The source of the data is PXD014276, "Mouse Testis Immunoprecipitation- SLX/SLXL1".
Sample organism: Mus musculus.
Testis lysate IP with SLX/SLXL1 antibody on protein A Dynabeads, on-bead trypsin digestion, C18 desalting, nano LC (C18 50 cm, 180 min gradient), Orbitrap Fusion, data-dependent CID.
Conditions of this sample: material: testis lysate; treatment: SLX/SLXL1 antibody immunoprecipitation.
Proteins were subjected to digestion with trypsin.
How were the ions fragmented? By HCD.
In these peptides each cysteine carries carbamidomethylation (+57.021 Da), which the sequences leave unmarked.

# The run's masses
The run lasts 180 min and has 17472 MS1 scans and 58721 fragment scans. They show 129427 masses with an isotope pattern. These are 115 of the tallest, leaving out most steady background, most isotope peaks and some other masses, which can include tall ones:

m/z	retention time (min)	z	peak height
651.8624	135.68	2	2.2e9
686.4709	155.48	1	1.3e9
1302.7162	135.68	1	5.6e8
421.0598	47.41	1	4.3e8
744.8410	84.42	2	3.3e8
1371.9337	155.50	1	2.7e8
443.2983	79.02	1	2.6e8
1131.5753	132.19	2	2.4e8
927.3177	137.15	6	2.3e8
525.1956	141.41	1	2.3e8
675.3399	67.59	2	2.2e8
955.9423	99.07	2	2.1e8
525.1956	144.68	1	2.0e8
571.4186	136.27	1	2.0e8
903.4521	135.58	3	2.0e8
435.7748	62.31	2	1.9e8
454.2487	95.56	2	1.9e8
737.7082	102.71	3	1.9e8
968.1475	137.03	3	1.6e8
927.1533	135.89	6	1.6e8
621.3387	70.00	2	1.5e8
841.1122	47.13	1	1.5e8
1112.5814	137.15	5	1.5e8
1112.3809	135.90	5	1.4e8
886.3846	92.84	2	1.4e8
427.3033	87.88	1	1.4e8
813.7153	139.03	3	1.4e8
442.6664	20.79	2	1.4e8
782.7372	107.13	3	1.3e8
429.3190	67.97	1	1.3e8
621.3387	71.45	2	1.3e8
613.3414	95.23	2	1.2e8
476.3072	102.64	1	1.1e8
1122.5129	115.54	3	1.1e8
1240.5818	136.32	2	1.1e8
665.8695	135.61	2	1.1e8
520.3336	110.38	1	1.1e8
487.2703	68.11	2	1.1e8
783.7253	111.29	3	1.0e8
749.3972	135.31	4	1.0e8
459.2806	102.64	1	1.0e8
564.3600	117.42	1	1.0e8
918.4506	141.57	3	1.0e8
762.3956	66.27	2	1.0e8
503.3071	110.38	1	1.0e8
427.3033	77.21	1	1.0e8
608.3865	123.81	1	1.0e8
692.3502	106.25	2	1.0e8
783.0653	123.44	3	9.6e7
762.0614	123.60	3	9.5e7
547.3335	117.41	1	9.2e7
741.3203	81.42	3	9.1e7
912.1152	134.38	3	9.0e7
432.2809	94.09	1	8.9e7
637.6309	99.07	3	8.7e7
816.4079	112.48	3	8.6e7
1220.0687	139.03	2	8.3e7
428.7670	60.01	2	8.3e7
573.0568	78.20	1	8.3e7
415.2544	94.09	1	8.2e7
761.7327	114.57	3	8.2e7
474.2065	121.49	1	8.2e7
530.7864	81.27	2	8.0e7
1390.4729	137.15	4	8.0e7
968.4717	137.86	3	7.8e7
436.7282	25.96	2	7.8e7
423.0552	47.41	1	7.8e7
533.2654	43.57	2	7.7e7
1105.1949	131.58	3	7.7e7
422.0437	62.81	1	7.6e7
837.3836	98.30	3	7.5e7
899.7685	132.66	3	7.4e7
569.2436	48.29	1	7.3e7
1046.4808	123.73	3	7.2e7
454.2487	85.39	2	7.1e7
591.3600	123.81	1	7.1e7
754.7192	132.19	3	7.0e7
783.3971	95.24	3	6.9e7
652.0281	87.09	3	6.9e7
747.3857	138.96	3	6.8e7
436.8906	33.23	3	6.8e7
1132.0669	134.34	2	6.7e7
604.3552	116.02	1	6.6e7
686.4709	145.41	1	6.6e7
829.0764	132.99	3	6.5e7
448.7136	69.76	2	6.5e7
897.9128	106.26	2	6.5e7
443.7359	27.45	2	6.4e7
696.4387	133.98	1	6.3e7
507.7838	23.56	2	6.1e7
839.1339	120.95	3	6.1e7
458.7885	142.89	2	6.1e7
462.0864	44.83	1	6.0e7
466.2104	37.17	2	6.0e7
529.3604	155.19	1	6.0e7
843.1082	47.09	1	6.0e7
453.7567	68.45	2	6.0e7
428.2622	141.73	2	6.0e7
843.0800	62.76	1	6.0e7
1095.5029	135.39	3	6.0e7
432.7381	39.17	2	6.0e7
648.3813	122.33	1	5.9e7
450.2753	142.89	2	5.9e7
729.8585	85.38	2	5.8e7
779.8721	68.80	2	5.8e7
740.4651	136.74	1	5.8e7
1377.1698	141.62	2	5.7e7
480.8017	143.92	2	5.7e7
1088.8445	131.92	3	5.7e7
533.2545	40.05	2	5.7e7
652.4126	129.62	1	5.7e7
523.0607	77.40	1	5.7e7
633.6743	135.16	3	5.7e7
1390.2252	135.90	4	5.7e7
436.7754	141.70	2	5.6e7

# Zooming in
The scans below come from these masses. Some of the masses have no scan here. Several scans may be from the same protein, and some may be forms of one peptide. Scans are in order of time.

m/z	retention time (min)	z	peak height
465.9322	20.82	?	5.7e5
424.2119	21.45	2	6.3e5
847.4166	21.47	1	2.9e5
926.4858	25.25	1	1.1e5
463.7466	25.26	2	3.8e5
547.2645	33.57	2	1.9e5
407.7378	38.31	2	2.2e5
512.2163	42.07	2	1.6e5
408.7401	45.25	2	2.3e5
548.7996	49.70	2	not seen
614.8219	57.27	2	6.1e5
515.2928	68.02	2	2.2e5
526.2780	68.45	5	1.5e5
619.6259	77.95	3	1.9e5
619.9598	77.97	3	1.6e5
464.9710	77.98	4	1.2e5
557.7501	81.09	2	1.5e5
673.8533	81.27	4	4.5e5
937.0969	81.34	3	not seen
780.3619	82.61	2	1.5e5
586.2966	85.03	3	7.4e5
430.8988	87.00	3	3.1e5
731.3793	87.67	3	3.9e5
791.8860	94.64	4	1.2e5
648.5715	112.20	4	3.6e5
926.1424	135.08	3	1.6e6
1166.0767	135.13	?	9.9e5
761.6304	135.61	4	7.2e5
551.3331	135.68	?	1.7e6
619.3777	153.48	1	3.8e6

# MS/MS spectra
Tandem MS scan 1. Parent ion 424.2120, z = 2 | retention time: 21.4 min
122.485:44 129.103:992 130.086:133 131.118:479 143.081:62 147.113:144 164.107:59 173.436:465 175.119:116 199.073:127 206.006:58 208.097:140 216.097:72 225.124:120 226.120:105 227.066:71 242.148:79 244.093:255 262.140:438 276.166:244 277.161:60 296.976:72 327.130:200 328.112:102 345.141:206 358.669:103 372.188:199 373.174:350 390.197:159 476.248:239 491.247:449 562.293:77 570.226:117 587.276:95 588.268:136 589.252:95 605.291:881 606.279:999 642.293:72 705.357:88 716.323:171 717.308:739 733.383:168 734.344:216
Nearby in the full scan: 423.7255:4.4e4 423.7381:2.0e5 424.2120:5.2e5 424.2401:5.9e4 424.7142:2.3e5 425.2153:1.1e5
Possible peptides:
1) LQDTQDK | high
Protein: Spermatogenesis-associated protein 20 (Spata20, Q80YT5)
Fragment assignments: {"y1-H2O": 129.10, "y1-NH3": 130.09, "y1": 147.11, "int(QD-CO)": 216.10, "b2-NH3": 225.12, "b2": 242.15, "int(QD)": 244.09, "y2": 262.14, "int(QDT-H2O)": 327.13, "int(QDT)": 345.14, "y6-H2O++": 358.67, "y3-H2O": 372.19, "y3-NH3": 373.17, "y3": 390.20, "y4": 491.25, "y5-H2O": 588.27, "y5-NH3": 589.25, "y5": 606.28, "y6-H2O": 716.32, "y6-NH3": 717.31, "y6": 734.34}

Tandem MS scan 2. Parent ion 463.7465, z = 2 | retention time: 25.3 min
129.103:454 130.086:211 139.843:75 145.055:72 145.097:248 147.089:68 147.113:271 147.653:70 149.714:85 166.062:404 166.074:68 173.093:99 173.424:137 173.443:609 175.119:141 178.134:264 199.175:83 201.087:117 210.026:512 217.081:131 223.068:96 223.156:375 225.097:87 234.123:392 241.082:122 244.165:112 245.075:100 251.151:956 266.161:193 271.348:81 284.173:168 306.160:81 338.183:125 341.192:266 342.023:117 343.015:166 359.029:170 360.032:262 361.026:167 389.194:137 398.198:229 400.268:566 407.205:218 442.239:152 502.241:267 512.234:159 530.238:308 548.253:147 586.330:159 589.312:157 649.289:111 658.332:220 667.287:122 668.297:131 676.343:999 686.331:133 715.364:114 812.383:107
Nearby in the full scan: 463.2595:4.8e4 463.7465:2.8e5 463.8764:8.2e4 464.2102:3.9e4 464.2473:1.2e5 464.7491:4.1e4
Possible peptides:
1) LHSFTGHK | high
Protein: Spermatogenesis-associated protein 20 (Spata20, Q80YT5)
Fragment assignments: {"y1-H2O": 129.10, "y1-NH3": 130.09, "y1": 147.11, "a2": 223.16, "b4-H2O++": 234.12, "b2": 251.15, "y2-H2O": 266.16, "y2": 284.17, "b3": 338.18, "y3": 341.19, "y7-H2O++": 398.20, "y7++": 407.21, "y4": 442.24, "y5": 589.31, "y6-H2O": 658.33, "y6": 676.34}

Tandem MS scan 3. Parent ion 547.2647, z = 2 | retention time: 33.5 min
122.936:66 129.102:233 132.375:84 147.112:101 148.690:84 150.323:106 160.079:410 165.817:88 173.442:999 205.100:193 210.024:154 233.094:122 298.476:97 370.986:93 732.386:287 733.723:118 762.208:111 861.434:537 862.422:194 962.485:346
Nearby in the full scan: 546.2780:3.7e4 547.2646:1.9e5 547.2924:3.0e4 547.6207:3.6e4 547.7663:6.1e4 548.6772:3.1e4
Possible peptides:
1) MTEEQQSLK | high
Protein: Intraflagellar transport protein 74 homolog (Ift74, Q8BKE9)
Fragment assignments: {"y1-H2O": 129.10, "y1": 147.11, "a2": 205.10, "b2": 233.09, "y6": 732.39, "y7": 861.43}

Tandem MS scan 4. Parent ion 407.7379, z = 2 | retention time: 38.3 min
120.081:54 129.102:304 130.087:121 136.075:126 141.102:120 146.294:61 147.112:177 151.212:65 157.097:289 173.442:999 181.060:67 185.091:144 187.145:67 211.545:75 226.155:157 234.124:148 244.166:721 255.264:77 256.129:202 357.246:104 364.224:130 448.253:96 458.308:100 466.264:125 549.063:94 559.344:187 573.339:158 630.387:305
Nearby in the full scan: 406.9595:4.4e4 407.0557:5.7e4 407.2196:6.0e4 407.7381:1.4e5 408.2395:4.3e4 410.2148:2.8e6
Possible peptides:
1) SPATTLPK | high
Protein: Microtubule-associated protein 4 (Map4, P27546)
Fragment assignments: {"y1-H2O": 129.10, "y1-NH3": 130.09, "y1": 147.11, "a2": 157.10, "b2": 185.09, "y2-H2O": 226.16, "y2": 244.17, "b3": 256.13, "y3": 357.25, "y7++": 364.22, "y5": 559.34, "y6": 630.39}

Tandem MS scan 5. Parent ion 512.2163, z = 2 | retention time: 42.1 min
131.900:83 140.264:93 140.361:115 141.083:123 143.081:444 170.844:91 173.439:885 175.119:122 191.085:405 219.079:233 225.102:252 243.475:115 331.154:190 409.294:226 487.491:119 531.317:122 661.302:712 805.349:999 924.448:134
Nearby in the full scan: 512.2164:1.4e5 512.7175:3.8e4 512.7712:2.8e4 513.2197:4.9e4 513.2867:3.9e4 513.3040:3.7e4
Possible peptides:
1) SMGSPMEER | fairly high
Protein: Intraflagellar transport protein 74 homolog (Ift74, Q8BKE9)
Fragment assignments: {"y1": 175.12, "a2": 191.09, "b2": 219.08, "y5++": 331.15, "y5": 661.30, "y7": 805.35}

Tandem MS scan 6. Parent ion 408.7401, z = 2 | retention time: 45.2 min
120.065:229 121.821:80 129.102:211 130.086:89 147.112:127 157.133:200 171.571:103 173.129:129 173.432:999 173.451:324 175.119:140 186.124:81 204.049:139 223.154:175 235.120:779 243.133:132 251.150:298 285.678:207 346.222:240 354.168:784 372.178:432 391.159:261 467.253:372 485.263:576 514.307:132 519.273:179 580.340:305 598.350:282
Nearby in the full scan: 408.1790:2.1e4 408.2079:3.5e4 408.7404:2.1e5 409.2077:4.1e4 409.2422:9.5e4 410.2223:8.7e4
Possible peptides:
1) HPHLLVT | medium
Protein: TBC1 domain family member 31 (Tbc1d31, Q6NXY1), if the peptide is right
Fragment assignments: {"y1": 120.07, "int(HL-CO)": 223.15, "b2": 235.12, "b4++": 243.13, "int(HL)": 251.15, "b3-H2O": 354.17, "b3": 372.18, "b4-H2O": 467.25, "b4": 485.26, "b5-H2O": 580.34, "b5": 598.35}

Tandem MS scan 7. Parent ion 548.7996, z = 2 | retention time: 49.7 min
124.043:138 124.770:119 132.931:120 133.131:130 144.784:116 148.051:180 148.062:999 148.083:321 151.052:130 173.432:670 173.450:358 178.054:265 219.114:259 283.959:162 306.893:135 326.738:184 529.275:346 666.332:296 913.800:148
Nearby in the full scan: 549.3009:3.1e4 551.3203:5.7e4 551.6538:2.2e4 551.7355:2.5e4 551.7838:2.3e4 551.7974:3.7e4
Possible peptides:
1) FAVLHGEAPR | fairly high
Protein: Eukaryotic translation initiation factor 3 subunit B (Eif3b, Q8JZQ9)
Fragment assignments: {"b2": 219.11, "y5": 529.28, "y6": 666.33}

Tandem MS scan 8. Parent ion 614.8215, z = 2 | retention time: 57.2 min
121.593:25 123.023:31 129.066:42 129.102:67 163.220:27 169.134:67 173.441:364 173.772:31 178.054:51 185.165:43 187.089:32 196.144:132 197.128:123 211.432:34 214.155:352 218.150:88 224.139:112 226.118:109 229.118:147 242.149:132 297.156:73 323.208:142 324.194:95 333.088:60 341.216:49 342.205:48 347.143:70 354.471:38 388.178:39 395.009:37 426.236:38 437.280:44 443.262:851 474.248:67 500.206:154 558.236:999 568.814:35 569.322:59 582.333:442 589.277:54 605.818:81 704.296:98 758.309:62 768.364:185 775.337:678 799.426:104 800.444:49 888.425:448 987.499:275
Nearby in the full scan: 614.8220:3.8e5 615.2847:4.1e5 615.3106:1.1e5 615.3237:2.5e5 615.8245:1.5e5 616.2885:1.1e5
Possible peptides:
1) QIVICGDPQAK | high
Protein: Spermatogenesis-associated protein 20 (Spata20, Q80YT5)
Fragment assignments: {"y1-H2O": 129.10, "a2": 214.16, "y2": 218.15, "b2-H2O": 224.14, "int(PQ)": 226.12, "b2": 242.15, "int(PQA)": 297.16, "b3-H2O": 323.21, "b3-NH3": 324.19, "int(CGD)": 333.09, "b3": 341.22, "y7++": 388.18, "y4-NH3": 426.24, "b4-NH3": 437.28, "y4": 443.26, "precursor-H2O++": 605.82, "y7-NH3": 758.31, "b7-H2O": 768.36, "y7": 775.34, "y8": 888.43, "y9": 987.50}

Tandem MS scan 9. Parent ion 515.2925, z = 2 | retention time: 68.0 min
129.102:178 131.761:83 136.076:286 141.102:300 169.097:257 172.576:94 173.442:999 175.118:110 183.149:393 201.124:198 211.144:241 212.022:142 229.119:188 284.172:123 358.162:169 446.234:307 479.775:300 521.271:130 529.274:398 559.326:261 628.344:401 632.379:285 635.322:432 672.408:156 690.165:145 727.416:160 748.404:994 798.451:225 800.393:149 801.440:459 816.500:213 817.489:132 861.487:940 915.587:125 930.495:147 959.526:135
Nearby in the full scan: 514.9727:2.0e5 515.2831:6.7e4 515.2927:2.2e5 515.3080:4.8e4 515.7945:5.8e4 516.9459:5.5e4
Possible peptides:
1) APLLNCTLK | high
Protein: TBC1 domain family member 31 (Tbc1d31, Q6NXY1)
Fragment assignments: {"y1-H2O": 129.10, "a2": 141.10, "b2": 169.10, "y8++": 479.78, "y4": 521.27, "y5": 635.32, "y6": 748.40, "y7": 861.49}

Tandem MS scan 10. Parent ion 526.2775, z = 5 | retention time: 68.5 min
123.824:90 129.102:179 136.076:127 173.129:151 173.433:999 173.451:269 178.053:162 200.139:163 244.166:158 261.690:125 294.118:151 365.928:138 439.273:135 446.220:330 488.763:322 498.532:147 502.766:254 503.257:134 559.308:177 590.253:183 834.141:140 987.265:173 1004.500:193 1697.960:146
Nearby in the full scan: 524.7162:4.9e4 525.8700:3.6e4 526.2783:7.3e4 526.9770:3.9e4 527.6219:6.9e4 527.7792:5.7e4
Possible peptides:
1) KPSPATHDGIIVNIVHSTSEYHPK | low
Protein: TBC1 domain family member 31 (Tbc1d31, Q6NXY1), if the peptide is right
Fragment assignments: {"y1-H2O": 129.10, "imm. Y": 136.08, "y2": 244.17, "b9++": 446.22, "b10++": 502.77, "b11++": 559.31, "b10": 1004.50}

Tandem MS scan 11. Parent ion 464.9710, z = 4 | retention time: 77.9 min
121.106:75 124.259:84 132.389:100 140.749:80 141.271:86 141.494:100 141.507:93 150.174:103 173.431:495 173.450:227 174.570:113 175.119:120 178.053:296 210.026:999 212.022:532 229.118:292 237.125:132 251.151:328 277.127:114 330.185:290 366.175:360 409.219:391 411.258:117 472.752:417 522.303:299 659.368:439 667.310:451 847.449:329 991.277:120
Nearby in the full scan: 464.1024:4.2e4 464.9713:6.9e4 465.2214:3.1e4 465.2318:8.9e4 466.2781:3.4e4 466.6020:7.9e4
Possible peptides:
1) LHDVSDMDPSTHIFSR | high
Protein: TBC1 domain family member 31 (Tbc1d31, Q6NXY1)
Fragment assignments: {"y1": 175.12, "b2": 251.15, "y5++": 330.19, "b3": 366.18, "y3": 409.22, "y8++": 472.75, "y4": 522.30, "y5": 659.37, "b6": 667.31, "y7": 847.45}

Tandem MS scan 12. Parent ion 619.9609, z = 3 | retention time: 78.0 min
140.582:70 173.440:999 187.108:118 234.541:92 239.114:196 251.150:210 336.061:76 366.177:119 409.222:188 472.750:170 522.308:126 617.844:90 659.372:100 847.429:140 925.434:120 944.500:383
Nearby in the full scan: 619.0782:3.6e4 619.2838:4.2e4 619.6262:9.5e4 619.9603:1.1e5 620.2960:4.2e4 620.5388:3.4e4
Possible peptides:
1) LHDVSDMDPSTHIFSR selected as M+1 | fairly high
Protein: TBC1 domain family member 31 (Tbc1d31, Q6NXY1)
Fragment assignments: {"int(VS)": 187.11, "int(TH)": 239.11, "b2": 251.15, "b3": 366.18, "y3": 409.22, "y8++": 472.75, "y4": 522.31, "y5": 659.37, "y7": 847.43, "y8": 944.50}

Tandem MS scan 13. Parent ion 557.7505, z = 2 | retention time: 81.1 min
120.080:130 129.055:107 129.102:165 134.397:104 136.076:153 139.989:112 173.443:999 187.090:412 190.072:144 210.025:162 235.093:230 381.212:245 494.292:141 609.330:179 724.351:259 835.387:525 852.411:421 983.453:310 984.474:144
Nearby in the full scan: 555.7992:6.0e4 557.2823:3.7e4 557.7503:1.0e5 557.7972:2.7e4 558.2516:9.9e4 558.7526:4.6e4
Possible peptides:
1) MMQDDLSFK | high
Protein: Intraflagellar transport protein 74 homolog (Ift74, Q8BKE9)
Fragment assignments: {"imm. F": 120.08, "y1-H2O": 129.10, "a2": 235.09, "y3": 381.21, "y4": 494.29, "y5": 609.33, "y6": 724.35, "y7-NH3": 835.39, "y7": 852.41, "y8": 983.45}

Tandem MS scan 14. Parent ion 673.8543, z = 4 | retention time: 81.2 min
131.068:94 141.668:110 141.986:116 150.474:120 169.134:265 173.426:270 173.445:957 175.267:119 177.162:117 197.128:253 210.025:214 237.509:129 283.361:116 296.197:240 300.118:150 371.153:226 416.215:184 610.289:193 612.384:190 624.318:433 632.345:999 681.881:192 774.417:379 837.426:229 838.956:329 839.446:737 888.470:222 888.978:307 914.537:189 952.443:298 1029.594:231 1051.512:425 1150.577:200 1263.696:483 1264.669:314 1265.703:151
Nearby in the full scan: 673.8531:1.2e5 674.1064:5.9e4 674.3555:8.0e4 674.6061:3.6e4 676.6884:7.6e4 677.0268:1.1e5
Possible peptides:
1) ESTALTSNLVEGQVPHDSSKPLVAGR | fairly high
Protein: Probable helicase senataxin (Setx, A2AKX3)
Fragment assignments: {"b3-H2O": 300.12, "b4-H2O": 371.15, "int(LTSN)": 416.22, "y6": 612.38, "y12++": 632.35, "y13++": 681.88, "y15++": 774.42, "y16++": 838.96, "y17++": 888.47, "y17++ 13C": 888.98, "y9": 914.54, "y12": 1263.70}

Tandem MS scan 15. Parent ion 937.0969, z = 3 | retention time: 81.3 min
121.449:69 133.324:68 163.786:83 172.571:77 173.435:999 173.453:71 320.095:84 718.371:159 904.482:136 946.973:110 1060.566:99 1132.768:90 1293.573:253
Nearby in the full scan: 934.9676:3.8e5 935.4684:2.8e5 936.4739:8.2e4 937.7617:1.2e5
Possible peptides:
1) SYVTHVADSTNNNLGCGDSVSEEVVR | low
Protein: Probable helicase senataxin (Setx, A2AKX3), if the peptide is right
Fragment assignments: {"y6": 718.37, "y8": 904.48, "y12": 1293.57}

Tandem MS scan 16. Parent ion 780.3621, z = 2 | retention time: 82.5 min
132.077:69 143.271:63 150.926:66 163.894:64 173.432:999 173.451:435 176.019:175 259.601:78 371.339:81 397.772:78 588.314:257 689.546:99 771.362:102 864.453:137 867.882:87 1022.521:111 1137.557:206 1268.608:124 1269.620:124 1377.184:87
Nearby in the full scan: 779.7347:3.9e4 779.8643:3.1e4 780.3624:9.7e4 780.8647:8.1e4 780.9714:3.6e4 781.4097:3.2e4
Possible peptides:
1) QYMDSAYLPQTSR | fairly high
Protein: TBC1 domain family member 31 (Tbc1d31, Q6NXY1)
Fragment assignments: {"y5": 588.31, "precursor-H2O++": 771.36, "y7": 864.45, "y9": 1022.52, "y10": 1137.56, "y11": 1268.61, "y11 13C": 1269.62}

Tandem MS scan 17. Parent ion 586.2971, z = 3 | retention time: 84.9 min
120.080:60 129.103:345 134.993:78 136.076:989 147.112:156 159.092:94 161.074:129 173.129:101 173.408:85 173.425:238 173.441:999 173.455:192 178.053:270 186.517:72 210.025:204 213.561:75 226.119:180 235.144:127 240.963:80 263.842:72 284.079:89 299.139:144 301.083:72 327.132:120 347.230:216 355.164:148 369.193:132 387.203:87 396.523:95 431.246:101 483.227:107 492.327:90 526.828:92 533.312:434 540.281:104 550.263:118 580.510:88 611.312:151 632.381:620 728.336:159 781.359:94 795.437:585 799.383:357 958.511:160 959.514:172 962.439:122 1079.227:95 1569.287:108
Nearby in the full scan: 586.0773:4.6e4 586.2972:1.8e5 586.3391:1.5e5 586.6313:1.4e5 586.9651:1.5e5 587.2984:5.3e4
Possible peptides:
1) GMKPQEGAYYVWTVK | high
Protein: Spermatogenesis-associated protein 20 (Spata20, Q80YT5)
Fragment assignments: {"y1-H2O": 129.10, "imm. Y": 136.08, "y1": 147.11, "imm. W": 159.09, "a2": 161.07, "int(PQ)": 226.12, "int(YY-CO)": 299.14, "int(YY)": 327.13, "y3": 347.23, "int(PQE)": 355.16, "int(VWT-H2O)": 369.19, "int(VWT)": 387.20, "y4": 533.31, "int(YVWT)": 550.26, "y5": 632.38, "b7": 728.34, "b8-H2O": 781.36, "y6": 795.44, "b8": 799.38, "y7": 958.51, "y7 13C": 959.51, "b9": 962.44}

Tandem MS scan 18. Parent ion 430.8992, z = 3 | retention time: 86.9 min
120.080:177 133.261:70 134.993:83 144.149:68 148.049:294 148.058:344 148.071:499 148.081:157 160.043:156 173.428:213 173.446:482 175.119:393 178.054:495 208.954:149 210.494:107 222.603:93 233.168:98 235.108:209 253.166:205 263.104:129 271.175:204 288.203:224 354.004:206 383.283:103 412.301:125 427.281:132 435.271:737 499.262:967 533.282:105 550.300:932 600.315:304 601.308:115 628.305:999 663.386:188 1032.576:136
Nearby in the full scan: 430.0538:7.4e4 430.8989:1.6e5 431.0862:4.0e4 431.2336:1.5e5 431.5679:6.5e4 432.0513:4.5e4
Possible peptides:
1) IRNDELDFLR | high
Protein: TBC1 domain family member 31 (Tbc1d31, Q6NXY1)
Fragment assignments: {"imm. F": 120.08, "y1": 175.12, "int(DF-CO)": 235.11, "b2-NH3": 253.17, "int(DF)": 263.10, "y2-NH3": 271.18, "y2": 288.20, "y3": 435.27, "b4": 499.26, "y4": 550.30, "b5": 628.31, "y5": 663.39}

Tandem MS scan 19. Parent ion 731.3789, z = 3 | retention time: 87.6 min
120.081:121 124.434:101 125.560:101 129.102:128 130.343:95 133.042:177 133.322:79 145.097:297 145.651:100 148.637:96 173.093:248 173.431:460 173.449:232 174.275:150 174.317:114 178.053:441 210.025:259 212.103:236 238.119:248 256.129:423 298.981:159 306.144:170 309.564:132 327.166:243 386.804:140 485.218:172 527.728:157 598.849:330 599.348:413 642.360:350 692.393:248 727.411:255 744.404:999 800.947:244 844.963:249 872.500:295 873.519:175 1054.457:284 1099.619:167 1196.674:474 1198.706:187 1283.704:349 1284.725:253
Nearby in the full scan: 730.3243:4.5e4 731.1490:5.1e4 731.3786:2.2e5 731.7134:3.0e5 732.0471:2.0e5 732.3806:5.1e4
Possible peptides:
1) ATTACSFAVSPNLKPMQQIK | fairly high
Protein: Succinyl-CoA:3-ketoacid coenzyme A transferase 2A, mitochondrial (Oxct2a, Q9JJN4) (or a close relative)
Fragment assignments: {"imm. F": 120.08, "y1-H2O": 129.10, "imm. C(cam)": 133.04, "a2": 145.10, "b2": 173.09, "int(PN)": 212.10, "b3-H2O": 256.13, "int(SFA)": 306.14, "b4-H2O": 327.17, "int(PMQQ)": 485.22, "y10++": 598.85, "y10++ 13C": 599.35, "y11++": 642.36, "y13++": 727.41, "y6": 744.40, "y14++": 800.95, "y7": 872.50, "y9": 1099.62, "y10": 1196.67, "y11": 1283.70}

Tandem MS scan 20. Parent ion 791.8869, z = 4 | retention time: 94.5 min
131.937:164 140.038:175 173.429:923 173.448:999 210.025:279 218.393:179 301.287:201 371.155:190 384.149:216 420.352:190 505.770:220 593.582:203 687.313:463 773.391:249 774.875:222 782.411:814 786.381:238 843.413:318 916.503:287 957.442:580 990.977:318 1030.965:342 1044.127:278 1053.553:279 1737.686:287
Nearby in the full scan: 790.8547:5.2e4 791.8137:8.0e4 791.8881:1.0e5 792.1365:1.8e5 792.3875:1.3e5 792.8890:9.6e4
Possible peptides:
1) HYGLSEVGNINSSQDPNGELHGQNVLMVR | fairly high
Protein: Spermatogenesis-associated protein 20 (Spata20, Q80YT5)
Fragment assignments: {"b6": 687.31, "y14-H2O++": 773.39, "y14++": 782.41, "b7": 786.38, "b8": 843.41, "y8": 916.50, "b9": 957.44, "y18++": 990.98, "y9": 1053.55}

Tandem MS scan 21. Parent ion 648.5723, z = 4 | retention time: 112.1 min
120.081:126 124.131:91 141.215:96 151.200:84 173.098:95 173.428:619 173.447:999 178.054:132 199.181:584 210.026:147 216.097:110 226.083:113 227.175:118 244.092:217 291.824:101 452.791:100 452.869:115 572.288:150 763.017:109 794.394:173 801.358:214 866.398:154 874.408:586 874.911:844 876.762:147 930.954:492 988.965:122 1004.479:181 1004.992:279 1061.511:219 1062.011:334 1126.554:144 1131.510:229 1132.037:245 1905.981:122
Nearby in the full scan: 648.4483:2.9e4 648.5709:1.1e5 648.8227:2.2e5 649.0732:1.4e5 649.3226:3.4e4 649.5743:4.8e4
Possible peptides:
1) LLNENFICVMVDREERPDVDK | fairly high
Protein: Spermatogenesis-associated protein 20 (Spata20, Q80YT5)
Fragment assignments: {"imm. F": 120.08, "a2": 199.18, "b2": 227.18, "y9++": 572.29, "y13++": 794.39, "y14++": 874.41, "y14++ 13C": 874.91, "y15++": 930.95, "b8": 1004.48, "y17++": 1061.51, "y17++ 13C": 1062.01, "y9-NH3": 1126.55}

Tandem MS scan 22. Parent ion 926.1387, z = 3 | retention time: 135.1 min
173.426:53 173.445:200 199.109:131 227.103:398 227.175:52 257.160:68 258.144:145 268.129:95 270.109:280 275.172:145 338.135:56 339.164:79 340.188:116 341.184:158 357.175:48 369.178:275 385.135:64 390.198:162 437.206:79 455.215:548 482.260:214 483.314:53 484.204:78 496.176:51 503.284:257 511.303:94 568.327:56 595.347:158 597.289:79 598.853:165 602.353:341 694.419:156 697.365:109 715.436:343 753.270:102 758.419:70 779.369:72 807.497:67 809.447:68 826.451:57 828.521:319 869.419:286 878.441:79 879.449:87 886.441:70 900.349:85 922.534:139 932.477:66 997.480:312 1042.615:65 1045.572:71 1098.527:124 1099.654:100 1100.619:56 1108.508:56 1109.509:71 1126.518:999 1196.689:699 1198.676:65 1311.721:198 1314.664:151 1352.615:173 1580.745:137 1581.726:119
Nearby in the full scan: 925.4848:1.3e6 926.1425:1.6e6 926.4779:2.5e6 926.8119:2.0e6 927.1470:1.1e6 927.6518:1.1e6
Possible peptides:
1) ILFHGEGDQEPELDPGDVIIVLDQK | high
Protein: DnaJ homolog subfamily A member 4 (Dnaja4, Q9JMC3)
Fragment assignments: {"int(EP-CO)": 199.11, "int(EP)": 227.10, "b2": 227.18, "y2-H2O": 257.16, "y2-NH3": 258.14, "int(DPG)": 270.11, "y2": 275.17, "b6-H2O++": 340.19, "int(PGDV)": 369.18, "int(DPGD)": 385.14, "y3": 390.20, "int(PELD)": 455.22, "int(PGDVI)": 482.26, "int(QEPE)": 484.20, "y4": 503.28, "b4": 511.30, "b5": 568.33, "int(PGDVII)": 595.35, "y11++": 598.85, "y5": 602.35, "b6": 697.37, "y6": 715.44, "y7": 828.52, "b8": 869.42, "b9": 997.48, "y9": 1042.62, "a10": 1098.53, "y10": 1099.65, "b10-H2O": 1108.51, "b10-NH3": 1109.51, "b10": 1126.52, "y11": 1196.69, "y12": 1311.72, "b12": 1352.62, "b14": 1580.75}

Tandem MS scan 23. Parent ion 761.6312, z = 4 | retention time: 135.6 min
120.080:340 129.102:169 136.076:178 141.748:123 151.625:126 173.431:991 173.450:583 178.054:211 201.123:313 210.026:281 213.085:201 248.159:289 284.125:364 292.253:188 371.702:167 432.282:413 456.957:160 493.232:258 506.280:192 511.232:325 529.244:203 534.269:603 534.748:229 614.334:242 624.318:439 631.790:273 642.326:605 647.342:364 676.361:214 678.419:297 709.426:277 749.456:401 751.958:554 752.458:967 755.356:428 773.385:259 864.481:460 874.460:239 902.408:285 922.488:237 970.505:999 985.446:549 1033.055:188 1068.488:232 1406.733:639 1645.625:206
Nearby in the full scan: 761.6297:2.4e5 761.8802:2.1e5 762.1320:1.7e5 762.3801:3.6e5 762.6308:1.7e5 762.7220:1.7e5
Possible peptides:
1) EVYHLMETTPADIHPNSMLDAFVALTK | fairly high
Protein: TBC1 domain family member 31 (Tbc1d31, Q6NXY1)
Fragment assignments: {"imm. F": 120.08, "y1-H2O": 129.10, "imm. Y": 136.08, "a2": 201.12, "y2": 248.16, "int(PAD)": 284.13, "y4": 432.28, "b8-H2O++": 493.23, "b4-H2O": 511.23, "b4": 529.24, "int(PADIH)": 534.27, "a5": 614.33, "b5-H2O": 624.32, "b5": 642.33, "y18+++": 647.34, "y6": 678.42, "y7": 749.46, "b6-H2O": 755.36, "y8": 864.48, "b7": 902.41, "y18++": 970.51, "b8-H2O": 985.45, "y13": 1406.73}

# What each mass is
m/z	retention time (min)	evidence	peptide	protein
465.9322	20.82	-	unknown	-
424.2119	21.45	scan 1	LQDTQDK	Spata20
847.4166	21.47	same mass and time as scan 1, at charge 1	LQDTQDK	Spata20
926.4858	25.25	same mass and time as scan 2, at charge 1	LHSFTGHK	Spata20
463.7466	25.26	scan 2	LHSFTGHK	Spata20
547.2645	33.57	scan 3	MTEEQQSLK	Ift74
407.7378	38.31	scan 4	SPATTLPK	Map4
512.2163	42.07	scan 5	SMGSPMEER	Ift74
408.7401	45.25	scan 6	HPHLLVT (uncertain)	Tbc1d31, if the peptide is right
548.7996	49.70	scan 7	FAVLHGEAPR	Eif3b
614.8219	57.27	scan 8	QIVICGDPQAK	Spata20
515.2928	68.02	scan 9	APLLNCTLK	Tbc1d31
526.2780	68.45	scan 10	KPSPATHDGIIVNIVHSTSEYHPK (uncertain)	Tbc1d31, if the peptide is right
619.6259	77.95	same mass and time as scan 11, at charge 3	LHDVSDMDPSTHIFSR	Tbc1d31
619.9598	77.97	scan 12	LHDVSDMDPSTHIFSR selected as M+1	Tbc1d31
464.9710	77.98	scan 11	LHDVSDMDPSTHIFSR	Tbc1d31
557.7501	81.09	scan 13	MMQDDLSFK	Ift74
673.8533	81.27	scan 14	ESTALTSNLVEGQVPHDSSKPLVAGR	Setx
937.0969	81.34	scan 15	SYVTHVADSTNNNLGCGDSVSEEVVR (uncertain)	Setx, if the peptide is right
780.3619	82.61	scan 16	QYMDSAYLPQTSR	Tbc1d31
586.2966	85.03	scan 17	GMKPQEGAYYVWTVK	Spata20
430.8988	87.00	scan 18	IRNDELDFLR	Tbc1d31
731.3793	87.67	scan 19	ATTACSFAVSPNLKPMQQIK	Oxct2a (or a close relative)
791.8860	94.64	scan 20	HYGLSEVGNINSSQDPNGELHGQNVLMVR	Spata20
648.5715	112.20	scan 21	LLNENFICVMVDREERPDVDK	Spata20
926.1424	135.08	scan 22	ILFHGEGDQEPELDPGDVIIVLDQK	Dnaja4
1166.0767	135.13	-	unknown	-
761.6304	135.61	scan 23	EVYHLMETTPADIHPNSMLDAFVALTK	Tbc1d31
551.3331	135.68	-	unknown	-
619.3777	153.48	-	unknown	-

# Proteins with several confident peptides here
- Scans 1, 2, 8, 17, 20 and 21: 6 peptides of Spermatogenesis-associated protein 20 (Spata20, Q80YT5). These scans cover residues 133-153, 396-410, 436-464, 607-613, 660-667 and 707-717 of its 790 residues.
- Scans 3, 5 and 13: 3 peptides of Intraflagellar transport protein 74 homolog (Ift74, Q8BKE9). These scans cover residues 297-305, 420-428 and 463-471 of its 600 residues.
- Scans 9, 11, 12, 16, 18 and 23: 5 peptides of TBC1 domain family member 31 (Tbc1d31, Q6NXY1). These scans cover residues 616-624, 645-671, 695-704 and 928-956 of its 996 residues. Scans 6 and 10 may belong here too.